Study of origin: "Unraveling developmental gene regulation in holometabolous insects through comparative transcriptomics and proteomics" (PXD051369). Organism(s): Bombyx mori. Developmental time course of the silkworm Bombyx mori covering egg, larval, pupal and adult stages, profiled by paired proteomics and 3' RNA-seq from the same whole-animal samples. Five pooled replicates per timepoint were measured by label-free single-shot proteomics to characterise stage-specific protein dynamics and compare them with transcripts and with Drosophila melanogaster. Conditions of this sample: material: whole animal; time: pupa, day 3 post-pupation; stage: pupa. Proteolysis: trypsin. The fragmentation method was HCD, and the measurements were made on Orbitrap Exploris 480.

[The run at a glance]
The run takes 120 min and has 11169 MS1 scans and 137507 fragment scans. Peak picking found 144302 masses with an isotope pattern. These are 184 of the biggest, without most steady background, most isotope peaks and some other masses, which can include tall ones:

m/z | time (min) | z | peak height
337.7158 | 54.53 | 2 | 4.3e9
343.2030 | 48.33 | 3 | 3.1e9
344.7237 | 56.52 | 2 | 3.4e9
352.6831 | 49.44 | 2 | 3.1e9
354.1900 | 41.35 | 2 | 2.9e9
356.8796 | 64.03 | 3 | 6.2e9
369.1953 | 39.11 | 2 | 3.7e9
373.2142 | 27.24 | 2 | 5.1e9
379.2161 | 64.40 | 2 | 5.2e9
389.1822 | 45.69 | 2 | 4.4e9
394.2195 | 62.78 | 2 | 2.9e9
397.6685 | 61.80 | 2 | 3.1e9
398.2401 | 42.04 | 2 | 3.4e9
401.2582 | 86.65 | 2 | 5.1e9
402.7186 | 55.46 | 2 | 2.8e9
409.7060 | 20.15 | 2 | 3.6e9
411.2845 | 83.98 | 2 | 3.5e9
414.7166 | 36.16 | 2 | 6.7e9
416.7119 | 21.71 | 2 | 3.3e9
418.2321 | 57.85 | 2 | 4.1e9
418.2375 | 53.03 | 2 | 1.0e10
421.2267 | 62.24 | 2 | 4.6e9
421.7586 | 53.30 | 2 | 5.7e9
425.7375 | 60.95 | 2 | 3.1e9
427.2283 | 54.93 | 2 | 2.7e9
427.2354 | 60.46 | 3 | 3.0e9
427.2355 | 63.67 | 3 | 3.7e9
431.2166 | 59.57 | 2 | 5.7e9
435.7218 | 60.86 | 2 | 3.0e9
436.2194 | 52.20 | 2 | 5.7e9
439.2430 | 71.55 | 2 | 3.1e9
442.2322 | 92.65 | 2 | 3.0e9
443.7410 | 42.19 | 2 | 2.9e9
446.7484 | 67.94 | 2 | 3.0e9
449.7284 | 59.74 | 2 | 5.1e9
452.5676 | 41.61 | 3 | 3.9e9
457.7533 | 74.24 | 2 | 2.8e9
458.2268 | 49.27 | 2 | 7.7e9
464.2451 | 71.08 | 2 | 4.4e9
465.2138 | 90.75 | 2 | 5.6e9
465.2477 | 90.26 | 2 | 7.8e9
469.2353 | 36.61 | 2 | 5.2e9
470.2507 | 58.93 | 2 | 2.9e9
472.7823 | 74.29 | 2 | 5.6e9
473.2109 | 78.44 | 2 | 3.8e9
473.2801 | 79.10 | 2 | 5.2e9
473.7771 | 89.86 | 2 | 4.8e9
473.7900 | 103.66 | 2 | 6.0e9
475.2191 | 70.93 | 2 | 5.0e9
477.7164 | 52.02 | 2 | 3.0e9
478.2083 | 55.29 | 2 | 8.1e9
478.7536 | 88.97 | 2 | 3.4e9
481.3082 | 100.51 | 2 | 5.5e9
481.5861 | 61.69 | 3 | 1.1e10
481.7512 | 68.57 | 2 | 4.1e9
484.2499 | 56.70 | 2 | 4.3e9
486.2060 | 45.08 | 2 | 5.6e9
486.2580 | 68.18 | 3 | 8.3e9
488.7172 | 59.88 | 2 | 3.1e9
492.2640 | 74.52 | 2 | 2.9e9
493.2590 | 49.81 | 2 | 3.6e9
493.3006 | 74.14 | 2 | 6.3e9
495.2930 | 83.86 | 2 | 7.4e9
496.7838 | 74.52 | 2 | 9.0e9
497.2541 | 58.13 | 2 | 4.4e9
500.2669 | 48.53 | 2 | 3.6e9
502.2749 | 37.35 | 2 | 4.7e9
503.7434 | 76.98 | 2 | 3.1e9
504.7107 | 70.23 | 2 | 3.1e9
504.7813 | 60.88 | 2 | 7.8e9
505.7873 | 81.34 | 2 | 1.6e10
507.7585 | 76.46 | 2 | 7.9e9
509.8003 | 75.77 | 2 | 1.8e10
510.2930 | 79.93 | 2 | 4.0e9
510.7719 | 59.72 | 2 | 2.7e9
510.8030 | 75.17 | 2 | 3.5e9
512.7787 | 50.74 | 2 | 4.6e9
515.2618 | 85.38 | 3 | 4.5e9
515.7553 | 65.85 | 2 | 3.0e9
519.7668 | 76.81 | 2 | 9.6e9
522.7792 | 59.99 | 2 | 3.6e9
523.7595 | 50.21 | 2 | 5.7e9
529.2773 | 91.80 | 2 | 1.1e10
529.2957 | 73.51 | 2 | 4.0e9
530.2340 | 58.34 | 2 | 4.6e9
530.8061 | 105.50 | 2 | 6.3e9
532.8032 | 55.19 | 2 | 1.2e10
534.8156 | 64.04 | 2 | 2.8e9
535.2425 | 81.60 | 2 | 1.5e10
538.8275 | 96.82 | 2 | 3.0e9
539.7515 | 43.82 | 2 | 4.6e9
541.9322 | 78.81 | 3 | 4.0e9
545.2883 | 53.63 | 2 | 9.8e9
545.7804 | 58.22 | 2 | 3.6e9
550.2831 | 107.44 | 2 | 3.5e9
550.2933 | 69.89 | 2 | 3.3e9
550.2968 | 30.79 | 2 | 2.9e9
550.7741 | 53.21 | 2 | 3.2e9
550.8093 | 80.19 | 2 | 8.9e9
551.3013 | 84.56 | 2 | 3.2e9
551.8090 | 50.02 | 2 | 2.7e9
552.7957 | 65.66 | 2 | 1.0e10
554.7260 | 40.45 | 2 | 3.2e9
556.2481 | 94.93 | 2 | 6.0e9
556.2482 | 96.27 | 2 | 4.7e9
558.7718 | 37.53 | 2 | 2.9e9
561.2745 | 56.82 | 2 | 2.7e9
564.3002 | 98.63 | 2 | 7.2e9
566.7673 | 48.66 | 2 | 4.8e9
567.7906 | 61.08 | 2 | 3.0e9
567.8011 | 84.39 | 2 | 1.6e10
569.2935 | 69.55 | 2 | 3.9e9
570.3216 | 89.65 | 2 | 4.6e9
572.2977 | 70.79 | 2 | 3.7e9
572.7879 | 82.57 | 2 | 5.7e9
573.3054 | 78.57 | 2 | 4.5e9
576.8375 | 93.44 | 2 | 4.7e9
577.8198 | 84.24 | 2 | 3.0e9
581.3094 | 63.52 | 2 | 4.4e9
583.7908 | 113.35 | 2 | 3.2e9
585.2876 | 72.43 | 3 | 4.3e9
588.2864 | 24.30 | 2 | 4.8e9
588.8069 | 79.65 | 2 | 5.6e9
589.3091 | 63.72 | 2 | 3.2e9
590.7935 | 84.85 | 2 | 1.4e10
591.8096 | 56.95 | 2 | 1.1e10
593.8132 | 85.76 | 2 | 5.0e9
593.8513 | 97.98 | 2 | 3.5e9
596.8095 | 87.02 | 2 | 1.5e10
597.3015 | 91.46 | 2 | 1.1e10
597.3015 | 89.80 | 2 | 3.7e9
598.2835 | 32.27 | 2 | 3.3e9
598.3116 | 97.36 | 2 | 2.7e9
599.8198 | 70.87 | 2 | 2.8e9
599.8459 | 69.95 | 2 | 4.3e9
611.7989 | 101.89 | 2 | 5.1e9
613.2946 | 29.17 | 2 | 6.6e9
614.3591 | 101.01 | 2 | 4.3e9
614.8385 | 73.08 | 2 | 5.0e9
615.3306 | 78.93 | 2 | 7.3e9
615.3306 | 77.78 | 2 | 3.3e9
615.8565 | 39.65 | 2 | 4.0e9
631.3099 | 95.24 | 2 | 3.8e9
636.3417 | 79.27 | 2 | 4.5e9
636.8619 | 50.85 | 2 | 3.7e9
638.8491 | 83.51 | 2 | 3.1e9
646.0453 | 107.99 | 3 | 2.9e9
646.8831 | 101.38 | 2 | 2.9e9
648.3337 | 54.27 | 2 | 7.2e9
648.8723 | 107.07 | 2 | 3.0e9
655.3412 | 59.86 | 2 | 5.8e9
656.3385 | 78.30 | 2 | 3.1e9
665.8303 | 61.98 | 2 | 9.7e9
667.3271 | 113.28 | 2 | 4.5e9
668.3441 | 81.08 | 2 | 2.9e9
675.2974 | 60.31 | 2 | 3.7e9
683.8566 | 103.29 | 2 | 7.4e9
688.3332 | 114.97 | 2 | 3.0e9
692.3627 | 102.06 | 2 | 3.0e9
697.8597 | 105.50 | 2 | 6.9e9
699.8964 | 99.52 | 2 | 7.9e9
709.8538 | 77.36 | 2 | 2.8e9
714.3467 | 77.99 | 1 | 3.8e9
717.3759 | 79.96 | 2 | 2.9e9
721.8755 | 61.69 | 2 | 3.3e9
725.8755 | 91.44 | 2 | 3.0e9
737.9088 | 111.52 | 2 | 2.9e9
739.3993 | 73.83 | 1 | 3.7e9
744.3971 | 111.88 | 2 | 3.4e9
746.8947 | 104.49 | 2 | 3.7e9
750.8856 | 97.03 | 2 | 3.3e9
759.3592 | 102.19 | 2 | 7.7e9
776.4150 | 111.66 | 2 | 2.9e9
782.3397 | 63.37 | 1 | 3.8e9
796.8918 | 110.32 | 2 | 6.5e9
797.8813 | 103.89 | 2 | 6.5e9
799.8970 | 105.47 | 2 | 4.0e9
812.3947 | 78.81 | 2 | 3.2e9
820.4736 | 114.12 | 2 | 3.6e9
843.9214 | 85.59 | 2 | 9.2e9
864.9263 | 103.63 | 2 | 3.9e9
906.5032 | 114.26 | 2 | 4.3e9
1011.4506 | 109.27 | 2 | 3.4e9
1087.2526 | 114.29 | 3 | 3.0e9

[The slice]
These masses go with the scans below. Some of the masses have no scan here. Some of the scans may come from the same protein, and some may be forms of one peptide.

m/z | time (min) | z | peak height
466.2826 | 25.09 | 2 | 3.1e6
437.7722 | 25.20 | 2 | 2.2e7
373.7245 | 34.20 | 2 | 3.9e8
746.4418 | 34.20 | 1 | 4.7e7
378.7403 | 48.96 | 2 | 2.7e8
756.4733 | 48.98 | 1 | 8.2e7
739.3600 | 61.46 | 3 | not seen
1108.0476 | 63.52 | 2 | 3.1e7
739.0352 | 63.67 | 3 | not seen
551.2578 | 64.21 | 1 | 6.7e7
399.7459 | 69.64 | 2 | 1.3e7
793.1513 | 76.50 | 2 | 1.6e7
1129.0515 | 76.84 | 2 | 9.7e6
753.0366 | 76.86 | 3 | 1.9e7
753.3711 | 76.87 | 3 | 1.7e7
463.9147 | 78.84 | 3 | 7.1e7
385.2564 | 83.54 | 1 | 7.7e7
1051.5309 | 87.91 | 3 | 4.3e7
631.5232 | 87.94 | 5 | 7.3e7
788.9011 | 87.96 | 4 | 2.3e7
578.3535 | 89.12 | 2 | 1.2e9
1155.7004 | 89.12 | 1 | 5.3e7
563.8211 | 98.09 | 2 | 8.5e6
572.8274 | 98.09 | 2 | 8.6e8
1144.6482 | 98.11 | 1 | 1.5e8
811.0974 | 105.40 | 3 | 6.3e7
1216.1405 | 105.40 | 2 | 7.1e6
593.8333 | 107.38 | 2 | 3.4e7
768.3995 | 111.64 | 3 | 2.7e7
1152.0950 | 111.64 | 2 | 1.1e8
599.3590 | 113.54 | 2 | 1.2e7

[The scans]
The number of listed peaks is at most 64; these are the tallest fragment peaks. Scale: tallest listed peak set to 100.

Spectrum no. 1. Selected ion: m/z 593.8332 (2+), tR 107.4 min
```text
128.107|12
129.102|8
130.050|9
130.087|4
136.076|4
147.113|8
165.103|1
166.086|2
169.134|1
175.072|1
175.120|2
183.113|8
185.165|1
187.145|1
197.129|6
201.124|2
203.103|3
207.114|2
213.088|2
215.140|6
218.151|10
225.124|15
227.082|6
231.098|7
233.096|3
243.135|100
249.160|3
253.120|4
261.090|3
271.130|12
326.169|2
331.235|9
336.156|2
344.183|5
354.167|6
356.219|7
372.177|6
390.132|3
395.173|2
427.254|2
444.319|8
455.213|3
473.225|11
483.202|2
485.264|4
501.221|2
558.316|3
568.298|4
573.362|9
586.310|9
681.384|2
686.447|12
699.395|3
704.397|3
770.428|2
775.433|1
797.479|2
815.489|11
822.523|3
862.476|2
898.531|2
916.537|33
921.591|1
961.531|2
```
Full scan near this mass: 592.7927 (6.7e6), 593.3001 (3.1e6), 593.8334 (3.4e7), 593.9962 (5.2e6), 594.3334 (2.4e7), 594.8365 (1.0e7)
Proposed peptides:
1) [+42.0106]-DITEIELLAK (fair, 75%)
Protein: C-1-tetrahydrofolate synthase, cytoplasmic (101743494, A0A8R1WIE0), if the peptide is right
Peak assignments: 129.102 y1-H2O | 130.050 a1 | 130.087 y1-NH3 | 147.113 y1 | 187.145 internal-IT-CO | 197.129 internal-IT-H2O | 201.124 y2-NH3 | 203.103 internal-TE-CO | 213.088 internal-TE-H2O | 215.140 internal-IT | 218.151 y2 | 231.098 internal-TE | 243.135 a2 | 253.120 b2-H2O | 271.130 b2 | 331.235 y3 | 344.183 a3 | 354.167 b3-H2O | 356.219 internal-IEL | 372.177 b3 | 427.254 internal-ELLA | 444.319 y4 | 473.225 a4 | 485.264 internal-EIEL | 501.221 b4 | 573.362 y5 | 686.447 y6 | 797.479 y7-H2O | 815.489 y7 | 898.531 y8-H2O | 916.537 y8

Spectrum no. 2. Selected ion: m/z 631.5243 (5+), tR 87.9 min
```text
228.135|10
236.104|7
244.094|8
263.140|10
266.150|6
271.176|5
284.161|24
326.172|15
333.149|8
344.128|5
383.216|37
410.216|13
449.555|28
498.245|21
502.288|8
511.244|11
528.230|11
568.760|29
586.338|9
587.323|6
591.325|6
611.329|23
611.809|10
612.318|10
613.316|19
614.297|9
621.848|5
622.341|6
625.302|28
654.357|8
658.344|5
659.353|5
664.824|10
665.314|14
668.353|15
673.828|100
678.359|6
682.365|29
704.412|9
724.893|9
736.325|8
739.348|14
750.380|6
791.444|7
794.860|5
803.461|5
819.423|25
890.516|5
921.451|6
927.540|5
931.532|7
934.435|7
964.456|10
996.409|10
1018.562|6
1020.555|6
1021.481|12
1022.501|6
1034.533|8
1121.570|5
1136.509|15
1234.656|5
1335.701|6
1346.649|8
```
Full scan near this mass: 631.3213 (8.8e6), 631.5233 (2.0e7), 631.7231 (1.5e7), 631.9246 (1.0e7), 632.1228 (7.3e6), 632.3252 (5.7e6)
Proposed peptides:
1) ITSLNESPSVHGIIVQMPLDSDHAIDAHR at M+1 (firm, 98%)
Protein: C-1-tetrahydrofolate synthase, cytoplasmic (101743494, A0A8R1WIE0)
Peak assignments: 228.135 internal-LN | 244.094 internal-NE | 284.161 b3-H2O | 326.172 internal-PLD | 383.216 y3 | 410.216 y7++ | 449.555 y12+++ | 498.245 y4 | 511.244 y9++ | 528.230 internal-PLDSD | 568.760 y10++ | 591.325 internal-PSVHGI | 611.329 y5 | 611.809 b12++ | 625.302 y11++ | 658.344 b6 | 659.353 b6 13C | 664.824 y12-H2O++ | 665.314 y12-NH3++ | 668.353 b13++ | 673.828 y12++ | 682.365 y6 | 724.893 b14++ | 739.348 y13++ | 794.860 y14-NH3++ | 819.423 y7 | 1021.481 y9 | 1136.509 y10 | 1335.701 b13 | 1346.649 y12

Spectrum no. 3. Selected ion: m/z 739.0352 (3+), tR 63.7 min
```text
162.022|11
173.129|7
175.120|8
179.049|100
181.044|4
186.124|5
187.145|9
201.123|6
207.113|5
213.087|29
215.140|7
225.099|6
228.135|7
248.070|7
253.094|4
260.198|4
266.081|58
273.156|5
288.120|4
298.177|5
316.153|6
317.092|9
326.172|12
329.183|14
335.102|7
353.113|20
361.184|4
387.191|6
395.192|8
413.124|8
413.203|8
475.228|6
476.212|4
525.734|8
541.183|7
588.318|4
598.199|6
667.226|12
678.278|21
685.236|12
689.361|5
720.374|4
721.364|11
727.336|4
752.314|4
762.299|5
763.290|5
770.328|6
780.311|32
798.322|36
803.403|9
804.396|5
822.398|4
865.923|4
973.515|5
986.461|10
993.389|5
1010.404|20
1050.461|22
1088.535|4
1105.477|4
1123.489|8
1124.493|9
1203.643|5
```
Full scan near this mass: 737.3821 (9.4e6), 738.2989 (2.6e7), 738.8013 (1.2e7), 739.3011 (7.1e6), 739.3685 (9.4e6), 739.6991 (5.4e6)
Proposed peptides:
1) VTDAVSPDKDVDGLNTINEGR (good, 90%)
Protein: C-1-tetrahydrofolate synthase, cytoplasmic (101743494, A0A8R1WIE0)
Peak assignments: 173.129 a2 | 175.120 y1 | 201.123 b2 | 316.153 b3 | 361.184 y3 | 387.191 b4 | 475.228 y4 | 588.318 y5 | 689.361 y6 | 803.403 y7 | 973.515 y9 | 1088.535 y10

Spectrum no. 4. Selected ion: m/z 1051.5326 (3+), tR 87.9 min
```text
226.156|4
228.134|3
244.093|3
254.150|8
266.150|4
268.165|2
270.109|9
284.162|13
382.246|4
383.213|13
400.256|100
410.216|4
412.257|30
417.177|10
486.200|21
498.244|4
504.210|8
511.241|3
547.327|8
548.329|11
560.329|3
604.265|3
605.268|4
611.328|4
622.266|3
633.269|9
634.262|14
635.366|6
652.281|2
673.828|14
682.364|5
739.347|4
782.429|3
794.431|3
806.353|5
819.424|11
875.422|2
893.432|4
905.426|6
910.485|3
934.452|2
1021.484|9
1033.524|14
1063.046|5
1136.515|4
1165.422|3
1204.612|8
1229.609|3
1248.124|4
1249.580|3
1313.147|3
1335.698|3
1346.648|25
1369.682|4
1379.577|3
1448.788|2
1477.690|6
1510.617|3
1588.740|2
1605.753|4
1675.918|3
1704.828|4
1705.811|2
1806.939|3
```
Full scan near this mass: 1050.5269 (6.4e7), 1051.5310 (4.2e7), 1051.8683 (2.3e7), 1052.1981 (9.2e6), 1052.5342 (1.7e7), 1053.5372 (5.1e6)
Proposed peptides:
1) ITSLNESPSVHGIIVQMPLDSDHAIDAHR (firm, 99%)
Protein: C-1-tetrahydrofolate synthase, cytoplasmic (101743494, A0A8R1WIE0)
Peak assignments: 284.162 b3-H2O | 383.213 y3 | 410.216 y7++ | 498.244 y4 | 511.241 y9++ | 611.328 y5 | 673.828 y12++ | 682.364 y6 | 739.347 y13++ | 819.424 y7 | 934.452 y8 | 1021.484 y9 | 1063.046 y19++ | 1136.515 y10 | 1204.612 y22++ | 1248.124 y23++ | 1249.580 y11 | 1335.698 b13 | 1346.648 y12 | 1369.682 y25++ | 1448.788 b14 | 1477.690 y13 | 1588.740 y14-NH3 | 1605.753 y14 | 1675.918 b16 | 1704.828 y15 | 1806.939 b17

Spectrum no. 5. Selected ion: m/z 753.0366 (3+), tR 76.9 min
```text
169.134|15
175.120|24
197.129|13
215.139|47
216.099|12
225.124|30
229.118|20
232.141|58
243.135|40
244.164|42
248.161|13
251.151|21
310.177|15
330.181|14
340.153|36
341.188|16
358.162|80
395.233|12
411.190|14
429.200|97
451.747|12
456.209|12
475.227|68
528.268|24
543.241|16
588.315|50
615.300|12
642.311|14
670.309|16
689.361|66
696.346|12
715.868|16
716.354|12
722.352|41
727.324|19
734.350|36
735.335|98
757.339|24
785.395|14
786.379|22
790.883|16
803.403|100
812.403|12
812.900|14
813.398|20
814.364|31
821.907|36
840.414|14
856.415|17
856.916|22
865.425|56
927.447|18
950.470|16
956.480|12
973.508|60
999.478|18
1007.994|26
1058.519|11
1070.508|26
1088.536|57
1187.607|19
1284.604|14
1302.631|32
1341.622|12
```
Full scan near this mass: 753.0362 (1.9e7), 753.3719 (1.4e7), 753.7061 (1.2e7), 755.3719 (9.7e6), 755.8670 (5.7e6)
Relative to scan 3, this peptide measures about 42.00 Da heavier. Recurring here: scan 3's y1, y4, y5, y6, y7, y9 and y10. Moved by the same mass: scan 3's b2 to 243.135, b3 to 358.162, b4 to 429.200.
Proposed peptides:
1) [+42.0106]-VTDAVSPDKDVDGLNTINEGR (good, 85%)
Protein: C-1-tetrahydrofolate synthase, cytoplasmic (101743494, A0A8R1WIE0)
Peak assignments: 175.120 y1 | 215.139 a2 | 216.099 internal-NT | 225.124 b2-H2O | 232.141 y2 | 243.135 b2 | 340.153 b3-H2O | 358.162 b3 | 411.190 b4-H2O | 429.200 b4 | 456.209 internal-PDKD | 475.227 y4 | 528.268 b5 | 588.315 y5 | 615.300 b6 | 670.309 internal-PDKDVD | 689.361 y6 | 715.868 y13++ | 785.395 y7-H2O | 786.379 y7-NH3 | 803.403 y7 | 812.900 y15-H2O++ | 813.398 y15-NH3++ | 821.907 y15++ | 856.415 y16-H2O++ | 856.916 y16-NH3++ | 865.425 y16++ | 950.470 y18++ | 956.480 y9-NH3 | 973.508 y9 | 999.478 y19-NH3++ | 1007.994 y19++ | 1058.519 y20++ | 1070.508 b10 | 1088.536 y10 | 1187.607 y11 | 1284.604 b12 | 1302.631 y12 | 1341.622 b13

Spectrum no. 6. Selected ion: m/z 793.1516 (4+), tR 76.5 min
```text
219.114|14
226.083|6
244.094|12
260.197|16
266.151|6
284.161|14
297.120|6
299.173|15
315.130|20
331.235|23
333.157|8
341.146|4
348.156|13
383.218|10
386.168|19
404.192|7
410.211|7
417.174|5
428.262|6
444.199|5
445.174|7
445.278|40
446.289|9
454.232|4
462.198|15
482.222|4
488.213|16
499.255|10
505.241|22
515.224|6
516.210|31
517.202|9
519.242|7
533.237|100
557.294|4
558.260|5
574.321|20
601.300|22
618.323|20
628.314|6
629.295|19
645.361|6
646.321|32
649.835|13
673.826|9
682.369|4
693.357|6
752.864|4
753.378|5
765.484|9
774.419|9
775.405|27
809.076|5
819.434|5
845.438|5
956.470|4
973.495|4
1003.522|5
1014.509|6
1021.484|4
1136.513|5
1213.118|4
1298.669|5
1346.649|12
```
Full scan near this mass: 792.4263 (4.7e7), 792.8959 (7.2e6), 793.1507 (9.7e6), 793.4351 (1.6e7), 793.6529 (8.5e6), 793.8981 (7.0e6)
Proposed peptides:
1) ITSLNESPSVHGIIVQM[+15.9949]PLDSDHAIDAHR at M+1 (fair, 80%)
Protein: C-1-tetrahydrofolate synthase, cytoplasmic (101743494, A0A8R1WIE0), if the peptide is right
Peak assignments: 284.161 b3-H2O | 383.218 y3 | 410.211 y7++ | 673.826 y12++ | 682.369 y6 | 774.419 b15++ | 819.434 y7 | 956.470 y26+++ | 1021.484 y9 | 1136.513 y10 | 1346.649 y12

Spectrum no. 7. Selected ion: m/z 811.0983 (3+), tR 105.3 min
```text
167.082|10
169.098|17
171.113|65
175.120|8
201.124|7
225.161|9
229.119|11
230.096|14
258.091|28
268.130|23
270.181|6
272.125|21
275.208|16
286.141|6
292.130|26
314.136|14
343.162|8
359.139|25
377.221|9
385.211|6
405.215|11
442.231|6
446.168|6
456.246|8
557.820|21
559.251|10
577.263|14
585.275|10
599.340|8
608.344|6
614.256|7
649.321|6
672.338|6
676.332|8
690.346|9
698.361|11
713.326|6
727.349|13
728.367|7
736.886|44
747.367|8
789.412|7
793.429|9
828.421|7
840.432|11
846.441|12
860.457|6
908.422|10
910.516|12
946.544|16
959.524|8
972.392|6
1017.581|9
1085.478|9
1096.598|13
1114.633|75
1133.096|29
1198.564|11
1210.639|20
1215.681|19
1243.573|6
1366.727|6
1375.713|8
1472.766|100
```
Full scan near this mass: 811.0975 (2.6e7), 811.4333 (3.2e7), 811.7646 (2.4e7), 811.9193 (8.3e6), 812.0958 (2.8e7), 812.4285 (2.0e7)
Proposed peptides:
1) VAVGDLSGFIPC[+57.0215]TPAGC[+57.0215]VELIKK (firm, 99%)
Protein: C-1-tetrahydrofolate synthase, cytoplasmic (101743494, A0A8R1WIE0)
Peak assignments: 169.098 internal-PA | 171.113 b2 | 201.124 internal-LS | 229.119 internal-DL | 230.096 internal-PC[+57.0215]-CO | 258.091 internal-PC[+57.0215] | 270.181 b3 | 272.125 internal-VGD | 275.208 y2 | 286.141 internal-GDL | 292.130 internal-SGF | 343.162 internal-AVGD | 359.139 internal-PC[+57.0215]T | 385.211 internal-VGDL | 405.215 internal-LSGF | 442.231 b5 | 557.820 y10++ | 599.340 y11-H2O++ | 608.344 y11++ | 728.367 y13-NH3++ | 736.886 y13++ | 793.429 y14++ | 828.421 b9-H2O | 846.441 b9 | 946.544 y8 | 959.524 b10 | 1017.581 y9 | 1114.633 y10 | 1215.681 y11 | 1375.713 y12 | 1472.766 y13

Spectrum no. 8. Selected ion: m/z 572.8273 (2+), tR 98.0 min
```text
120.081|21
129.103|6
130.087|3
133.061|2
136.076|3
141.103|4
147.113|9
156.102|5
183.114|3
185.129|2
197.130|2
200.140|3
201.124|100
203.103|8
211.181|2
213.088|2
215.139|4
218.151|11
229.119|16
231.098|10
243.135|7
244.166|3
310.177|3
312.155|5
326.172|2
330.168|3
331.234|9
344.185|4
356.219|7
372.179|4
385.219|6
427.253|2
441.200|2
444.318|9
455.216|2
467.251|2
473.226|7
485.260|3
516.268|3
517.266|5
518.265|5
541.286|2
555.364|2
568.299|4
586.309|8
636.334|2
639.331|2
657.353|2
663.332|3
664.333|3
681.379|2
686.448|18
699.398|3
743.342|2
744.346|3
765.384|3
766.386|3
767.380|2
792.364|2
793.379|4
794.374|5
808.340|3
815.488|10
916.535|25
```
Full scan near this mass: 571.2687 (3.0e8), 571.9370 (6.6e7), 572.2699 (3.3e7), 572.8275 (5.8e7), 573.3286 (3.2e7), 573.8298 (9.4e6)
Proposed peptides:
1) DITEIELLAK (firm, 99%)
Protein: C-1-tetrahydrofolate synthase, cytoplasmic (101743494, A0A8R1WIE0)
Peak assignments: 129.103 y1-H2O | 130.087 y1-NH3 | 147.113 y1 | 185.129 internal-LA | 197.130 internal-IT-H2O | 200.140 y2-H2O | 201.124 a2 | 203.103 internal-TE-CO | 213.088 internal-TE-H2O | 215.139 internal-IT | 218.151 y2 | 229.119 b2 | 231.098 internal-TE | 243.135 internal-EI | 312.155 b3-H2O | 326.172 internal-ITE-H2O | 330.168 b3 | 331.234 y3 | 344.185 internal-ITE | 356.219 internal-IEL | 372.179 internal-EIE | 427.253 internal-ELLA | 441.200 b4-H2O | 444.318 y4 | 473.226 internal-TEIE | 485.260 internal-EIEL | 686.448 y6 | 815.488 y7 | 916.535 y8

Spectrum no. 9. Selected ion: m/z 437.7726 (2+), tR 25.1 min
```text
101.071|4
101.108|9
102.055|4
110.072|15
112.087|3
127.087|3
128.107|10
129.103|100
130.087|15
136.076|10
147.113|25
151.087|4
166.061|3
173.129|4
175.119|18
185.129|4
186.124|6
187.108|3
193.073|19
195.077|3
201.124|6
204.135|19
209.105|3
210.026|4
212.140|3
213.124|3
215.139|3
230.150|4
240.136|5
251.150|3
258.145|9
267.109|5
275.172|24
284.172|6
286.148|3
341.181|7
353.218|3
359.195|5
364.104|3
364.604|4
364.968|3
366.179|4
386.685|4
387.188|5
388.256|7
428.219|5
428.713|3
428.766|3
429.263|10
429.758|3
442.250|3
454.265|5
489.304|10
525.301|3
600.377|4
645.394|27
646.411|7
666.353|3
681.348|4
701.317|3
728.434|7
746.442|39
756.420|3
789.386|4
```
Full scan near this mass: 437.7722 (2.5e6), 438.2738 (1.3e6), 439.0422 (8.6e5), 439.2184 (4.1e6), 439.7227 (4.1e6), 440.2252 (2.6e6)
Proposed peptides:
1) KTGVTIAGK (firm, 99%)
Protein: C-1-tetrahydrofolate synthase, cytoplasmic (101743494, A0A8R1WIE0)
Peak assignments: 101.108 a1 | 129.103 y1-H2O | 130.087 y1-NH3 | 147.113 y1 | 173.129 internal-VT-CO | 185.129 internal-IA | 186.124 y2-H2O | 187.108 y2-NH3 | 201.124 internal-VT | 204.135 y2 | 212.140 b2-H2O | 213.124 b2-NH3 | 215.139 internal-TI | 230.150 b2 | 258.145 y3-NH3 | 275.172 y3 | 359.195 internal-TGVT | 388.256 y4 | 428.766 precursor-H2O++ | 429.263 precursor-NH3++ | 489.304 y5 | 600.377 b6 | 645.394 y7 | 728.434 b8 | 746.442 y8

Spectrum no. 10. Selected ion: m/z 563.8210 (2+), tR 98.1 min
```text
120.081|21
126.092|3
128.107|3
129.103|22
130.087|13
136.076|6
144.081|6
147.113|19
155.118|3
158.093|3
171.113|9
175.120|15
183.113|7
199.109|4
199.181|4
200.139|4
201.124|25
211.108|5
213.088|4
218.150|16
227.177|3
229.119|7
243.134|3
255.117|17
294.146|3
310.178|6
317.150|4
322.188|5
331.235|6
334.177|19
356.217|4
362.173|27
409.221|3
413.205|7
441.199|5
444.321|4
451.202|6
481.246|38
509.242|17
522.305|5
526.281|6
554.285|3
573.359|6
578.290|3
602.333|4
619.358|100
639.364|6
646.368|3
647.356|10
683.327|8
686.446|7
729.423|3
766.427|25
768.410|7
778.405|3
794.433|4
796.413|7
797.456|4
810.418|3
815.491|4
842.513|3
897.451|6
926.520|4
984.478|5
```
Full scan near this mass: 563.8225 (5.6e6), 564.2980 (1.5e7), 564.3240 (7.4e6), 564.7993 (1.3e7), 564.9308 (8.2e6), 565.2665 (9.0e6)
Against scan 8, this peptide measures about 18.01 Da lighter. The peaks in common include that scan's b2, y1, y2, y3, y4, y6 and y7.
Proposed peptides:
1) DIT[-18.0106]EIELLAK (tentative, 60%)
2) D[-18.0106]ITEIELLAK (speculative, 30%)
Protein: C-1-tetrahydrofolate synthase, cytoplasmic (101743494, A0A8R1WIE0)
Peak assignments (best match): 129.103 y1-H2O | 130.087 y1-NH3 | 147.113 y1 | 200.139 y2-H2O | 201.124 a2 | 211.108 b2-H2O | 218.150 y2 | 229.119 b2 | 294.146 b3-H2O | 331.235 y3 | 356.217 internal-IEL | 413.205 a4 | 441.199 b4 | 444.321 y4 | 554.285 b5 | 573.359 y5 | 683.327 b6 | 686.446 y6 | 778.405 b7-H2O | 796.413 b7 | 815.491 y7

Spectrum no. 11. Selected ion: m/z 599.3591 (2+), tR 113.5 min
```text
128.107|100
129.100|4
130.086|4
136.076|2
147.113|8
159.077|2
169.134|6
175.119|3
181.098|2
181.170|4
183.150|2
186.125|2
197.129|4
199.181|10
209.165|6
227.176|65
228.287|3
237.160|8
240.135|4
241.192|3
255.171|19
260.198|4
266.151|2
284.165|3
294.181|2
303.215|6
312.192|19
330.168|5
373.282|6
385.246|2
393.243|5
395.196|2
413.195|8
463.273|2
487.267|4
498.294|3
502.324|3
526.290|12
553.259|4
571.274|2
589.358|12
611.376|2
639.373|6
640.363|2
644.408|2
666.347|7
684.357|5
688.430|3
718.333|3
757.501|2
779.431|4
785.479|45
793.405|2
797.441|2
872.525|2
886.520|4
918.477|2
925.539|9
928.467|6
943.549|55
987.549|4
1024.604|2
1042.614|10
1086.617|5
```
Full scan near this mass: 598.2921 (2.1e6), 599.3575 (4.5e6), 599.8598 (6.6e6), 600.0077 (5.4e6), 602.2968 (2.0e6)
Proposed peptides:
1) [+42.0106]-IVGTPVSELLK (fair, 75%)
Protein: C-1-tetrahydrofolate synthase, cytoplasmic (101743494, A0A8R1WIE0), if the peptide is right
Peak assignments: 128.107 a1 | 130.086 y1-NH3 | 147.113 y1 | 159.077 internal-GT | 169.134 internal-PV-CO | 197.129 internal-PV | 227.176 a2 | 237.160 b2-H2O | 255.171 b2 | 260.198 y2 | 294.181 b3-H2O | 312.192 b3 | 330.168 internal-SEL | 373.282 y3 | 393.243 y7++ | 463.273 y9-H2O++ | 502.324 y4 | 526.290 internal-PVSEL | 589.358 y5 | 639.373 internal-PVSELL | 688.430 y6 | 785.479 y7 | 886.520 y8 | 925.539 y9-H2O | 943.549 y9 | 1024.604 y10-H2O | 1042.614 y10

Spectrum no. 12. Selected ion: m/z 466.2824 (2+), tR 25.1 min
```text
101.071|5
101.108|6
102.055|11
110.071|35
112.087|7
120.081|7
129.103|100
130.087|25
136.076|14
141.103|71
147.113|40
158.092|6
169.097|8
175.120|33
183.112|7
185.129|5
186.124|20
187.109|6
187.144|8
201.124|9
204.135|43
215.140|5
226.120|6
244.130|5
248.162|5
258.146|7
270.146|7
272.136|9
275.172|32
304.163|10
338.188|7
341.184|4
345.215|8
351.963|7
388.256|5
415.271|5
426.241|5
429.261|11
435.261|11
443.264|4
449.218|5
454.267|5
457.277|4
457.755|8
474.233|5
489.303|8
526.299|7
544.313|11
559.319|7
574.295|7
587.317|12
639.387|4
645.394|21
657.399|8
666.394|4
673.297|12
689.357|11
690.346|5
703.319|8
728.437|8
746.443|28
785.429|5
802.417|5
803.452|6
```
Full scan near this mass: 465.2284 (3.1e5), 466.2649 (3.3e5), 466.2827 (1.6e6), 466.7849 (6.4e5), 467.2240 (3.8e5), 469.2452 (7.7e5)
Relative to scan 9, this peptide measures about 57.02 Da heavier. The peaks in common include that scan's y1, y2, y3, y4, y5, y7 and y8. Moved by the same mass: scan 9's b6 to 657.399.
Proposed peptides:
1) [+57.0215]-KTGVTIAGK (tentative, 50%)
2) K[+57.0215]TGVTIAGK (tentative, 40%)
Protein: C-1-tetrahydrofolate synthase, cytoplasmic (101743494, A0A8R1WIE0)
Peak assignments (best match): 101.108 imm K | 129.103 y1-H2O | 130.087 y1-NH3 | 147.113 y1 | 186.124 b1 | 187.109 y2-NH3 | 204.135 y2 | 258.146 y3-NH3 | 270.146 b2-NH3 | 275.172 y3 | 388.256 y4 | 415.271 a4 | 426.241 b4-NH3 | 443.264 b4 | 457.277 precursor-H2O++ | 489.303 y5 | 526.299 b5-H2O | 544.313 b5 | 639.387 b6-H2O | 645.394 y7 | 657.399 b6 | 728.437 b7 | 746.443 y8

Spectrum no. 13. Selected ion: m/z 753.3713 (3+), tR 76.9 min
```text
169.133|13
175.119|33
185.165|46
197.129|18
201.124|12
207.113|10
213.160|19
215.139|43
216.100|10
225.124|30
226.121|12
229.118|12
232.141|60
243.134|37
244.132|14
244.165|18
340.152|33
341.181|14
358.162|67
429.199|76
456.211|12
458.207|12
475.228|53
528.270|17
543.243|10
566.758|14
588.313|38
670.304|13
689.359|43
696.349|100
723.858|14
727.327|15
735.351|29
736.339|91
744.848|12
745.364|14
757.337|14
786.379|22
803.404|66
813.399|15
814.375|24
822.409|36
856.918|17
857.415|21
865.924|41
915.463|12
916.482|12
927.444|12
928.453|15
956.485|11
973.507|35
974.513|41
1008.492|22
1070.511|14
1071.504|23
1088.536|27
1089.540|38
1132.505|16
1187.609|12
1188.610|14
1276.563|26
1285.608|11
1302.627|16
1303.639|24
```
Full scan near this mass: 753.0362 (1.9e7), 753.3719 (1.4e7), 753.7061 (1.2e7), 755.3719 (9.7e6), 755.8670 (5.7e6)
Compared with scan 3, the neutral mass is about 43.01 Da heavier. The peaks in common include that scan's y1, y4, y5, y6, y7, y9 and y10. Shifted by that mass: scan 3's b2 to 244.132.
Proposed peptides:
1) [+43.0058]-VTDAVSPDKDVDGLNTINEGR (good, 85%)
Protein: C-1-tetrahydrofolate synthase, cytoplasmic (101743494, A0A8R1WIE0)
Peak assignments: 175.119 y1 | 226.121 b2-H2O | 232.141 y2 | 244.132 b2 | 341.181 internal-PDK | 456.211 internal-PDKD | 458.207 y4-NH3 | 475.228 y4 | 588.313 y5 | 670.304 internal-PDKDVD | 689.359 y6 | 786.379 y7-NH3 | 803.404 y7 | 813.399 y15-NH3++ | 856.918 y16-NH3++ | 857.415 y16-NH3++ 13C | 916.482 y8 | 956.485 b9 | 973.507 y9 | 974.513 y9 13C | 1070.511 y10-H2O | 1071.504 b10 | 1088.536 y10 | 1187.609 y11 | 1188.610 y11 13C | 1285.608 b12 | 1302.627 y12 | 1303.639 y12 13C

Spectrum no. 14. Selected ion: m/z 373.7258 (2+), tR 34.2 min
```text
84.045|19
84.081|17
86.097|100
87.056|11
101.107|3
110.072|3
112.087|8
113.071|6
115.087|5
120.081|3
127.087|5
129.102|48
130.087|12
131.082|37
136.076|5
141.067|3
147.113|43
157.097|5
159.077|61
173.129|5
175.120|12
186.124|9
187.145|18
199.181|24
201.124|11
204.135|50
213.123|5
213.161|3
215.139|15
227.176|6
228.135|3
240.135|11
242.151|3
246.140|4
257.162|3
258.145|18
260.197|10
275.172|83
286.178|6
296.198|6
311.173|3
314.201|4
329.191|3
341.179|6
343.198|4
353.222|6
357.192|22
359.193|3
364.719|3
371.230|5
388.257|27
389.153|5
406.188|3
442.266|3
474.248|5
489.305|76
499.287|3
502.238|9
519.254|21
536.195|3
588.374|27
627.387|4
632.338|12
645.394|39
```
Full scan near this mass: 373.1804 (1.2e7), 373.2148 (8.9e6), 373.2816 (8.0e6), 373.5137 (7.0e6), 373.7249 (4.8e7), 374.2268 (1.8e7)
Compared with scan 9, the neutral mass is about 128.09 Da lighter. The peaks in common include that scan's y1, y2, y3, y4, y5 and y7.
Proposed peptides:
1) TGVTIAGK (firm, 99%)
Protein: C-1-tetrahydrofolate synthase, cytoplasmic (101743494, A0A8R1WIE0)
Peak assignments: 84.081 imm K-NH3 | 86.097 imm L/I | 101.107 imm K | 129.102 y1-H2O | 130.087 y1-NH3 | 131.082 a2 | 141.067 b2-H2O | 147.113 y1 | 157.097 internal-GV | 159.077 b2 | 173.129 internal-VT-CO | 186.124 y2-H2O | 187.145 internal-TI-CO | 201.124 internal-VT | 204.135 y2 | 215.139 internal-TI | 240.135 b3-H2O | 242.151 internal-IAG | 257.162 y3-H2O | 258.145 b3 | 275.172 y3 | 286.178 y6-NH3++ | 341.179 b4-H2O | 343.198 internal-TIAG | 359.193 b4 | 364.719 precursor-H2O++ | 371.230 y4-NH3 | 388.257 y4 | 489.305 y5 | 588.374 y6 | 627.387 y7-H2O | 645.394 y7

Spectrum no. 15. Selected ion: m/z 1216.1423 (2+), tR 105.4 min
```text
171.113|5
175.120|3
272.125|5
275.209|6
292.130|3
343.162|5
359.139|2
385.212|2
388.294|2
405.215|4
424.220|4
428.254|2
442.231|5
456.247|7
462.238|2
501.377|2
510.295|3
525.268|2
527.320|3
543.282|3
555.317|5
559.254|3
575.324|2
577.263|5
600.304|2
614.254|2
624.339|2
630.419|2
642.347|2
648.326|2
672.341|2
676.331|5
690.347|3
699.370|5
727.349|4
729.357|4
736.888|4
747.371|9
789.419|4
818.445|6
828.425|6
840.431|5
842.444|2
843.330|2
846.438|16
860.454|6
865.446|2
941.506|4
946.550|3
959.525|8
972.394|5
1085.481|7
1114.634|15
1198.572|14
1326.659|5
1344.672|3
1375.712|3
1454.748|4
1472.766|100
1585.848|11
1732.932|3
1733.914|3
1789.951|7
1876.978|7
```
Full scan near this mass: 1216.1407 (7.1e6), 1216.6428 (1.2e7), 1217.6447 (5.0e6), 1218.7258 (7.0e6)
Same neutral mass as scan 7, at another charge and at about the same time. The peaks in common include scan 7's b9, b10, y2, y8, y10, y12, y13 and y13++.
Proposed peptides:
1) VAVGDLSGFIPC[+57.0215]TPAGC[+57.0215]VELIKK (firm, 99%)
Protein: C-1-tetrahydrofolate synthase, cytoplasmic (101743494, A0A8R1WIE0)
Peak assignments: 171.113 b2 | 272.125 internal-VGD | 275.209 y2 | 292.130 internal-SGF | 343.162 internal-AVGD | 359.139 internal-PC[+57.0215]T | 385.212 internal-VGDL | 388.294 y3 | 405.215 internal-LSGF | 424.220 b5-H2O | 442.231 b5 | 501.377 y4 | 527.320 a6 | 555.317 b6 | 624.339 b7-H2O | 630.419 y5 | 642.347 b7 | 699.370 b8 | 736.888 y13++ | 818.445 a9 | 828.425 b9-H2O | 846.438 b9 | 941.506 b10-H2O | 946.550 y8 | 959.525 b10 | 1114.634 y10 | 1375.712 y12 | 1454.748 y13-H2O | 1472.766 y13 | 1585.848 y14 | 1732.932 y15 | 1789.951 y16 | 1876.978 y17

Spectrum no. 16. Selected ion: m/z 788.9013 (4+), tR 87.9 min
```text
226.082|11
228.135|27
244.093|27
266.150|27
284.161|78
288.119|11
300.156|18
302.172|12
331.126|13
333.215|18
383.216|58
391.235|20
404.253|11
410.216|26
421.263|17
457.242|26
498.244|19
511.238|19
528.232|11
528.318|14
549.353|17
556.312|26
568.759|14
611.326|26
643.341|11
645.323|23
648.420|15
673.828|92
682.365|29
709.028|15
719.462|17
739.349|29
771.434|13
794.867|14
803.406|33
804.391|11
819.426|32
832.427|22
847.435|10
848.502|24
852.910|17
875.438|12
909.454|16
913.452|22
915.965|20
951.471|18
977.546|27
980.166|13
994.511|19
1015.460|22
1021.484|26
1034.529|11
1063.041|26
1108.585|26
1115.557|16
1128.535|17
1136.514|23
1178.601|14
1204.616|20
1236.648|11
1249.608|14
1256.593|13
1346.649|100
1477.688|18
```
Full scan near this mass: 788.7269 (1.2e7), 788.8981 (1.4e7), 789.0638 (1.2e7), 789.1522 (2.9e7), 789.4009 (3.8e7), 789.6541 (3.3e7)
The same neutral mass as scan 4, in a different charge state and at about the same time. Shared peaks include that scan's y9, y10, y12, y12++, y13, y13++, y19++ and y22++.
Proposed peptides:
1) ITSLNESPSVHGIIVQMPLDSDHAIDAHR (firm, 99%)
Protein: C-1-tetrahydrofolate synthase, cytoplasmic (101743494, A0A8R1WIE0)
Peak assignments: 226.082 internal-NE-H2O | 228.135 internal-LN | 244.093 internal-NE | 284.161 b3-H2O | 300.156 internal-AID | 302.172 b3 | 331.126 internal-NES | 383.216 y3 | 410.216 y7++ | 498.244 y4 | 528.232 internal-PLDSD | 568.759 y10++ | 611.326 y5 | 673.828 y12++ | 682.365 y6 | 709.028 y19+++ | 739.349 y13++ | 794.867 y14-NH3++ | 803.406 y22+++ | 819.426 y7 | 832.427 y23+++ | 852.910 y15++ | 875.438 y24+++ | 909.454 y16++ | 913.452 y25+++ | 980.166 y27+++ | 994.511 y18++ | 1021.484 y9 | 1063.041 y19++ | 1136.514 y10 | 1204.616 y22++ | 1346.649 y12 | 1477.688 y13

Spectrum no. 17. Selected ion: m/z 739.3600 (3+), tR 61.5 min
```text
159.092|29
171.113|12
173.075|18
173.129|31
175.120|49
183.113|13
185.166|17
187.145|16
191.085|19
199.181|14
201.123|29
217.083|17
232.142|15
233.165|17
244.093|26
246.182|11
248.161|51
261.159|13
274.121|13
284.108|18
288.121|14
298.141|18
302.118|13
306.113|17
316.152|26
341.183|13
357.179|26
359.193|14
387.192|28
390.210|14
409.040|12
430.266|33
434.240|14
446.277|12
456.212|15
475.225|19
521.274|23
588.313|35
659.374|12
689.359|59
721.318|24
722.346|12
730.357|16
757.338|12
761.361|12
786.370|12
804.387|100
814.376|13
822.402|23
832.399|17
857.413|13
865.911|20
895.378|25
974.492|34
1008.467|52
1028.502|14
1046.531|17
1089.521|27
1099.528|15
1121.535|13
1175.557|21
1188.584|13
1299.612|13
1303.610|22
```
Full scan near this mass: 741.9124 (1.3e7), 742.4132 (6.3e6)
Relative to scan 3, this peptide measures about 0.97 Da heavier. Shared peaks include that scan's b2, b3, b4, y1, y4, y5 and y6. Shifted by that mass: that scan's y7 to 804.387, y9 to 974.492, y10 to 1089.521.
Proposed peptides:
1) VTDAVSPDKDVDGLN[+0.9840]TINEGR (firm, 99%)
Protein: C-1-tetrahydrofolate synthase, cytoplasmic (101743494, A0A8R1WIE0)
Peak assignments: 171.113 internal-AV | 173.129 a2 | 175.120 y1 | 183.113 b2-H2O | 201.123 b2 | 217.083 internal-TD | 232.142 y2 | 244.093 internal-NE | 288.121 internal-TDA | 298.141 b3-H2O | 316.152 b3 | 341.183 internal-PDK | 357.179 internal-INE | 359.193 a4 | 387.192 b4 | 456.212 internal-PDKD | 475.225 y4 | 588.313 y5 | 689.359 y6 | 786.370 y7-H2O | 804.387 y7 | 822.402 y15++ | 857.413 y16-NH3++ | 865.911 y16++ | 974.492 y9 | 1028.502 b10 | 1089.521 y10 | 1188.584 y11 | 1299.612 b13 | 1303.610 y12

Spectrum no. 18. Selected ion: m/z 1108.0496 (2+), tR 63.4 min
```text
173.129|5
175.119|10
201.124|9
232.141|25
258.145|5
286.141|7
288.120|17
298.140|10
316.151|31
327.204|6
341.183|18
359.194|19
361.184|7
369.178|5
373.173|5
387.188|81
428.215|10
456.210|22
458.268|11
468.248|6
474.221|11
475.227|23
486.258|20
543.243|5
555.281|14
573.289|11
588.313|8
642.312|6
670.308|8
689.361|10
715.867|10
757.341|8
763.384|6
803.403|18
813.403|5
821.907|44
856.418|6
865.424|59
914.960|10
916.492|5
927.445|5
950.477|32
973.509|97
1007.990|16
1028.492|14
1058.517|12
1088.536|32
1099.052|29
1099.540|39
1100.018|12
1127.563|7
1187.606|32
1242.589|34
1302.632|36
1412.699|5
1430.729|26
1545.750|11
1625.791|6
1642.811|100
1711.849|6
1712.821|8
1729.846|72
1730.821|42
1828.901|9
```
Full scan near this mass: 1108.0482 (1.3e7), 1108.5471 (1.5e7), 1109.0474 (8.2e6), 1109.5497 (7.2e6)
The same neutral mass as scan 3, at another charge and at about the same time. Shared peaks include scan 3's y1, y3, y4, y5, y6, y7, y9 and y10.
Proposed peptides:
1) VTDAVSPDKDVDGLNTINEGR (firm, 99%)
Protein: C-1-tetrahydrofolate synthase, cytoplasmic (101743494, A0A8R1WIE0)
Peak assignments: 173.129 a2 | 175.119 y1 | 201.124 b2 | 232.141 y2 | 258.145 internal-AVS | 286.141 internal-DAV | 288.120 internal-TDA | 298.140 b3-H2O | 316.151 b3 | 341.183 internal-PDK | 359.194 a4 | 361.184 y3 | 369.178 b4-H2O | 373.173 internal-DAVS | 387.188 b4 | 428.215 internal-SPDK | 456.210 internal-PDKD | 468.248 b5-H2O | 475.227 y4 | 486.258 b5 | 555.281 b6-H2O | 573.289 b6 | 588.313 y5 | 670.308 internal-PDKDVD | 689.361 y6 | 715.867 y13++ | 803.403 y7 | 821.907 y15++ | 856.418 y16-H2O++ | 865.424 y16++ | 914.960 y17++ | 916.492 y8 | 950.477 y18++ | 973.509 y9 | 1007.990 y19++ | 1028.492 b10 | 1058.517 y20++ | 1088.536 y10 | 1099.052 precursor-H2O++ | 1099.540 precursor-NH3++ | 1127.563 b11 | 1187.606 y11 | 1242.589 b12 | 1302.632 y12 | 1412.699 b14 | 1430.729 y13 | 1545.750 y14 | 1625.791 y15-NH3 | 1642.811 y15 | 1712.821 y16-NH3 | 1729.846 y16 | 1828.901 y17

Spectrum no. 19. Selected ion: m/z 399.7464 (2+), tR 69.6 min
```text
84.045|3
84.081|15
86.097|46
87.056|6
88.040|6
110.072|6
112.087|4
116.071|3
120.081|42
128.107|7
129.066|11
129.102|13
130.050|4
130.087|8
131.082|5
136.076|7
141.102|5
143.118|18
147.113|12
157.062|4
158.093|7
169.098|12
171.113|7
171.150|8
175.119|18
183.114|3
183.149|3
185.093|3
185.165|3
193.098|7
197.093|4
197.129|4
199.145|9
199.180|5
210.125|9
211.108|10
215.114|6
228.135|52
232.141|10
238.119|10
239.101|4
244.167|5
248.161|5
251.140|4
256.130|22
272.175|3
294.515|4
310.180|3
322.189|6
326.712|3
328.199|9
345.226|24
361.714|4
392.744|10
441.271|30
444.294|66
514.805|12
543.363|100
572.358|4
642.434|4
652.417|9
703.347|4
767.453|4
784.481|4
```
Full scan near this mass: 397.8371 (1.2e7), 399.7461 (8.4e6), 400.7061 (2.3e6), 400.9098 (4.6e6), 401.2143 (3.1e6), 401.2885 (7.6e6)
Proposed peptides:
1) [+42.0106]-NVVVLGR (good, 85%)
Protein: C-1-tetrahydrofolate synthase, cytoplasmic (101743494, A0A8R1WIE0)
Peak assignments: 86.097 imm L/I | 87.056 imm N | 112.087 imm R-NH3 | 129.066 a1 | 143.118 internal-LG-CO | 157.062 b1 | 158.093 y1-NH3 | 171.113 internal-LG | 171.150 internal-VV-CO | 175.119 y1 | 199.145 internal-VV | 215.114 y2-NH3 | 228.135 a2 | 232.141 y2 | 238.119 b2-H2O | 239.101 b2-NH3 | 256.130 b2 | 328.199 y3-NH3 | 345.226 y3 | 444.294 y4 | 543.363 y5 | 642.434 y6

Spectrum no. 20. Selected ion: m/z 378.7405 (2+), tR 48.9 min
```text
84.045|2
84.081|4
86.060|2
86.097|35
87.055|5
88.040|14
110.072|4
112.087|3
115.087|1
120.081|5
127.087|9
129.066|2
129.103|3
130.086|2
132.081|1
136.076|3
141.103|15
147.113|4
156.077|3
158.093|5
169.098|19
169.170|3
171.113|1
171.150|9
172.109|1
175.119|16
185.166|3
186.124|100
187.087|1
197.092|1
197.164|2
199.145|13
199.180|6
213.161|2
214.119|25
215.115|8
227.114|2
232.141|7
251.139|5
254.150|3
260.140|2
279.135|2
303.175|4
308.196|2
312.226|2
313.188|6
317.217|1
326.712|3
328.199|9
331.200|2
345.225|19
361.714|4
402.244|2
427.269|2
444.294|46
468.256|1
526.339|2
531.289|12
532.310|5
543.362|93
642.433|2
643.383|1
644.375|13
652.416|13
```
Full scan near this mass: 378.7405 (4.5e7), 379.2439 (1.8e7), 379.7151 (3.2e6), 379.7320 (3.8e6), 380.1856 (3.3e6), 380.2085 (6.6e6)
Relative to scan 19, this peptide measures about 42.01 Da lighter. The peaks in common include scan 19's y1, y2, y3, y4, y5 and y6. Shifted by that mass: that scan's b2 to 214.119.
Proposed peptides:
1) NVVVLGR (firm, 99%)
Protein: C-1-tetrahydrofolate synthase, cytoplasmic (101743494, A0A8R1WIE0)
Peak assignments: 86.097 imm L/I | 87.055 a1 | 112.087 imm R-NH3 | 158.093 y1-NH3 | 171.113 internal-LG | 171.150 internal-VV-CO | 175.119 y1 | 185.166 internal-VL-CO | 186.124 a2 | 197.092 b2-NH3 | 199.145 internal-VV | 213.161 internal-VL | 214.119 b2 | 215.115 y2-NH3 | 232.141 y2 | 313.188 b3 | 328.199 y3-NH3 | 345.225 y3 | 427.269 y4-NH3 | 444.294 y4 | 526.339 y5-NH3 | 543.362 y5 | 642.433 y6

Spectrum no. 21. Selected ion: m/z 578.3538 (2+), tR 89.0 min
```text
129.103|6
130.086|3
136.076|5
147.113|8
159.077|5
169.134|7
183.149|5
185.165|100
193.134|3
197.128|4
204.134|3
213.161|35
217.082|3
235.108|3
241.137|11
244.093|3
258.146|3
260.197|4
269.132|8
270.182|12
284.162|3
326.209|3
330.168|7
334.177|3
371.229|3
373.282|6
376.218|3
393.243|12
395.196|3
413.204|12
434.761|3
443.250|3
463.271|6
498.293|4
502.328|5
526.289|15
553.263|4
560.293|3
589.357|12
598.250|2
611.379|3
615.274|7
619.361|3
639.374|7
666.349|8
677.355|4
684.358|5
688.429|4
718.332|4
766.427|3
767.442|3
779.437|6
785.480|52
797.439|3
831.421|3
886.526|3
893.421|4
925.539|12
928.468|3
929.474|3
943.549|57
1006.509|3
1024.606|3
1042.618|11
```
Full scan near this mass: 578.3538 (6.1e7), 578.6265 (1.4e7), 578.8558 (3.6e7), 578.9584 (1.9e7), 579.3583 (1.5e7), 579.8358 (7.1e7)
Proposed peptides:
1) IVGTPVSELLK (firm, 99%)
Protein: C-1-tetrahydrofolate synthase, cytoplasmic (101743494, A0A8R1WIE0)
Peak assignments: 129.103 y1-H2O | 130.086 y1-NH3 | 147.113 y1 | 159.077 internal-GT | 169.134 internal-PV-CO | 185.165 a2 | 197.128 internal-PV | 213.161 b2 | 217.082 internal-SE | 258.146 internal-VGT | 260.197 y2 | 270.182 b3 | 284.162 internal-PVS | 330.168 internal-SEL | 371.229 b4 | 373.282 y3 | 393.243 y7++ | 413.204 internal-PVSE | 434.761 y8-H2O++ | 443.250 internal-SELL | 463.271 y9-H2O++ | 502.328 y4 | 526.289 internal-PVSEL | 589.357 y5 | 639.374 internal-PVSELL | 688.429 y6 | 785.480 y7 | 886.526 y8 | 925.539 y9-H2O | 943.549 y9 | 1024.606 y10-H2O | 1042.618 y10
Another precursor seems to contribute: NEASNVILSEVSDATGK, 3+, precursor 578.62. Ions: 204.134 y2 | 244.093 b2 | 376.218 y4 | 615.274 b6 | 893.421 y9 | 1006.509 y10

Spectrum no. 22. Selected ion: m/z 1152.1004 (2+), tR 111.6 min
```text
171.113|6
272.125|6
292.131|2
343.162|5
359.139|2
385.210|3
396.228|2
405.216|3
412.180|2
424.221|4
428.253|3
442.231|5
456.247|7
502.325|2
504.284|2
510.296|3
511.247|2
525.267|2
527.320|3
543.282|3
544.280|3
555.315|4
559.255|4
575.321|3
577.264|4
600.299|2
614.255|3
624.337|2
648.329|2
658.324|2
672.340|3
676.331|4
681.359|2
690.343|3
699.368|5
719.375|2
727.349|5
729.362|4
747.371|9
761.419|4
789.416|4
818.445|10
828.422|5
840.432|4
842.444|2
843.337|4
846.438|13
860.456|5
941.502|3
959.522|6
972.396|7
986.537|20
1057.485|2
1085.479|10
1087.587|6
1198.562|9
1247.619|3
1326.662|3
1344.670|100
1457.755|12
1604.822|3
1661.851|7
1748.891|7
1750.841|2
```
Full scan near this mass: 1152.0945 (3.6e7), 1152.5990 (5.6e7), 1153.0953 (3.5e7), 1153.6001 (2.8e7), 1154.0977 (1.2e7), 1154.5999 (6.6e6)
Compared with scan 15, the neutral mass is about 128.08 Da lighter. Shared peaks include scan 15's b2, b5, b6, b8, b9 and b10. Shifted by that mass: that scan's y5 to 502.325 (y4 here), y10 to 986.537 (y9 here), y12 to 1247.619 (y11 here), y13 to 1344.670 (y12 here), y14 to 1457.755 (y13 here).
Proposed peptides:
1) VAVGDLSGFIPC[+57.0215]TPAGC[+57.0215]VELIK (good, 90%)
Protein: C-1-tetrahydrofolate synthase, cytoplasmic (101743494, A0A8R1WIE0)
Peak assignments: 171.113 b2 | 272.125 internal-VGD | 292.131 internal-SGF | 343.162 internal-AVGD | 359.139 internal-PC[+57.0215]T | 385.210 internal-VGDL | 405.216 internal-LSGF | 424.221 b5-H2O | 442.231 b5 | 502.325 y4 | 527.320 a6 | 555.315 b6 | 624.337 b7-H2O | 681.359 b8-H2O | 699.368 b8 | 761.419 y6 | 818.445 y7 | 828.422 b9-H2O | 846.438 b9 | 959.522 b10 | 986.537 y9 | 1087.587 y10 | 1247.619 y11 | 1326.662 y12-H2O | 1344.670 y12 | 1457.755 y13 | 1604.822 y14 | 1661.851 y15 | 1748.891 y16

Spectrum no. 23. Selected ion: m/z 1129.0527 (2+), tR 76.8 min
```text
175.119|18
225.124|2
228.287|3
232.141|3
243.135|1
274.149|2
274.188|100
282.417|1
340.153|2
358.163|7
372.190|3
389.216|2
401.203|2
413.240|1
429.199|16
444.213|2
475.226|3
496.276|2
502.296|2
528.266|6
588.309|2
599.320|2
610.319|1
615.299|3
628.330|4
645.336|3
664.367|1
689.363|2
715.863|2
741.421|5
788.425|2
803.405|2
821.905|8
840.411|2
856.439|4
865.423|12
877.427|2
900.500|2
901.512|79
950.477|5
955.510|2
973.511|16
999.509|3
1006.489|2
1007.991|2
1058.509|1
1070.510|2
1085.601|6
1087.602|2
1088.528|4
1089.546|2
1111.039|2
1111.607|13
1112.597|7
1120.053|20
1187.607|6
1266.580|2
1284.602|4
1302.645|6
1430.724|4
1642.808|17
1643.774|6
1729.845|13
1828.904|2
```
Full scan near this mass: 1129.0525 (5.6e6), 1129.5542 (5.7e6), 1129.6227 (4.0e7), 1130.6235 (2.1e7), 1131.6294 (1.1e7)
The same neutral mass as scan 5, at another charge and at about the same time. The peaks in common include scan 5's y11, y12, y13++, y15++, y16++, y18++, y19++ and y20++.
Proposed peptides:
1) [+42.0106]-VTDAVSPDKDVDGLNTINEGR (good, 85%)
Protein: C-1-tetrahydrofolate synthase, cytoplasmic (101743494, A0A8R1WIE0)
Peak assignments: 175.119 y1 | 225.124 b2-H2O | 232.141 y2 | 243.135 b2 | 340.153 b3-H2O | 358.163 b3 | 401.203 a4 | 429.199 b4 | 475.226 y4 | 528.266 b5 | 588.309 y5 | 615.299 b6 | 689.363 y6 | 715.863 y13++ | 803.405 y7 | 821.905 y15++ | 865.423 y16++ | 950.477 y18++ | 955.510 y9-H2O | 973.511 y9 | 1007.991 y19++ | 1058.509 y20++ | 1070.510 b10 | 1088.528 y10 | 1120.053 precursor-H2O++ | 1187.607 y11 | 1266.580 b12-H2O | 1284.602 b12 | 1302.645 y12 | 1430.724 y13 | 1642.808 y15 | 1729.845 y16 | 1828.904 y17

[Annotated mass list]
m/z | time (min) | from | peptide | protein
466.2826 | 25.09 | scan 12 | [+57.0215]-KTGVTIAGK (site uncertain) | C-1-tetrahydrofolate synthase, cytoplasmic (A0A8R1WIE0)
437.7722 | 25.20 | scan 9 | KTGVTIAGK | C-1-tetrahydrofolate synthase, cytoplasmic (A0A8R1WIE0)
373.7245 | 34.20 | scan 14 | TGVTIAGK | C-1-tetrahydrofolate synthase, cytoplasmic (A0A8R1WIE0)
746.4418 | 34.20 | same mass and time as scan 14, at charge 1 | TGVTIAGK | C-1-tetrahydrofolate synthase, cytoplasmic (A0A8R1WIE0)
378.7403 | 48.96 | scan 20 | NVVVLGR | C-1-tetrahydrofolate synthase, cytoplasmic (A0A8R1WIE0)
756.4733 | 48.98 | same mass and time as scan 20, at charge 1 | NVVVLGR | C-1-tetrahydrofolate synthase, cytoplasmic (A0A8R1WIE0)
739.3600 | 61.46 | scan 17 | VTDAVSPDKDVDGLN[+0.9840]TINEGR | C-1-tetrahydrofolate synthase, cytoplasmic (A0A8R1WIE0)
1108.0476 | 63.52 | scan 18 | VTDAVSPDKDVDGLNTINEGR | C-1-tetrahydrofolate synthase, cytoplasmic (A0A8R1WIE0)
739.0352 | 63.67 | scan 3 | VTDAVSPDKDVDGLNTINEGR | C-1-tetrahydrofolate synthase, cytoplasmic (A0A8R1WIE0)
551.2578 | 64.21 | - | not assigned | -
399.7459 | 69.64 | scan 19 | [+42.0106]-NVVVLGR | C-1-tetrahydrofolate synthase, cytoplasmic (A0A8R1WIE0)
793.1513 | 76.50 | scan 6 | ITSLNESPSVHGIIVQM[+15.9949]PLDSDHAIDAHR at M+1 (uncertain) | C-1-tetrahydrofolate synthase, cytoplasmic (A0A8R1WIE0), if the peptide is right
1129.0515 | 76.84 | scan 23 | [+42.0106]-VTDAVSPDKDVDGLNTINEGR | C-1-tetrahydrofolate synthase, cytoplasmic (A0A8R1WIE0)
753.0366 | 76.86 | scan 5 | [+42.0106]-VTDAVSPDKDVDGLNTINEGR | C-1-tetrahydrofolate synthase, cytoplasmic (A0A8R1WIE0)
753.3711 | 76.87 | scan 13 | [+43.0058]-VTDAVSPDKDVDGLNTINEGR | C-1-tetrahydrofolate synthase, cytoplasmic (A0A8R1WIE0)
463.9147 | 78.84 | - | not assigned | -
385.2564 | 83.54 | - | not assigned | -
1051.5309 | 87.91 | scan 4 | ITSLNESPSVHGIIVQMPLDSDHAIDAHR | C-1-tetrahydrofolate synthase, cytoplasmic (A0A8R1WIE0)
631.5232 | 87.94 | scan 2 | ITSLNESPSVHGIIVQMPLDSDHAIDAHR at M+1 | C-1-tetrahydrofolate synthase, cytoplasmic (A0A8R1WIE0)
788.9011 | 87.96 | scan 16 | ITSLNESPSVHGIIVQMPLDSDHAIDAHR | C-1-tetrahydrofolate synthase, cytoplasmic (A0A8R1WIE0)
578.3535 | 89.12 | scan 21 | IVGTPVSELLK | C-1-tetrahydrofolate synthase, cytoplasmic (A0A8R1WIE0)
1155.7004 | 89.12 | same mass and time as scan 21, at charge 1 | IVGTPVSELLK | C-1-tetrahydrofolate synthase, cytoplasmic (A0A8R1WIE0)
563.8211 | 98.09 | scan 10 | DIT[-18.0106]EIELLAK (site uncertain) | C-1-tetrahydrofolate synthase, cytoplasmic (A0A8R1WIE0)
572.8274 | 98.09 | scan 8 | DITEIELLAK | C-1-tetrahydrofolate synthase, cytoplasmic (A0A8R1WIE0)
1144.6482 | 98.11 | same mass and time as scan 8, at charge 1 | DITEIELLAK | C-1-tetrahydrofolate synthase, cytoplasmic (A0A8R1WIE0)
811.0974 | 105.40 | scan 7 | VAVGDLSGFIPC[+57.0215]TPAGC[+57.0215]VELIKK | C-1-tetrahydrofolate synthase, cytoplasmic (A0A8R1WIE0)
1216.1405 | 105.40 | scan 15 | VAVGDLSGFIPC[+57.0215]TPAGC[+57.0215]VELIKK | C-1-tetrahydrofolate synthase, cytoplasmic (A0A8R1WIE0)
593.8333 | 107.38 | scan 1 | [+42.0106]-DITEIELLAK (uncertain) | C-1-tetrahydrofolate synthase, cytoplasmic (A0A8R1WIE0), if the peptide is right
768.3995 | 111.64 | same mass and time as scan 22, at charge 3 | VAVGDLSGFIPC[+57.0215]TPAGC[+57.0215]VELIK | C-1-tetrahydrofolate synthase, cytoplasmic (A0A8R1WIE0)
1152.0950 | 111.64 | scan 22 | VAVGDLSGFIPC[+57.0215]TPAGC[+57.0215]VELIK | C-1-tetrahydrofolate synthase, cytoplasmic (A0A8R1WIE0)
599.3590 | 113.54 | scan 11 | [+42.0106]-IVGTPVSELLK (uncertain) | C-1-tetrahydrofolate synthase, cytoplasmic (A0A8R1WIE0), if the peptide is right

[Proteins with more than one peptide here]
- Scans 2, 3, 4, 5, 7, 8, 9, 10, 12, 13, 14, 15, 16, 17, 18, 19, 20, 21, 22 and 23: 9 peptides of C-1-tetrahydrofolate synthase, cytoplasmic (101743494, A0A8R1WIE0). These scans cover residues 74-171 and 174-184 of its 933 residues. Scans 1, 6 and 11 may belong here too.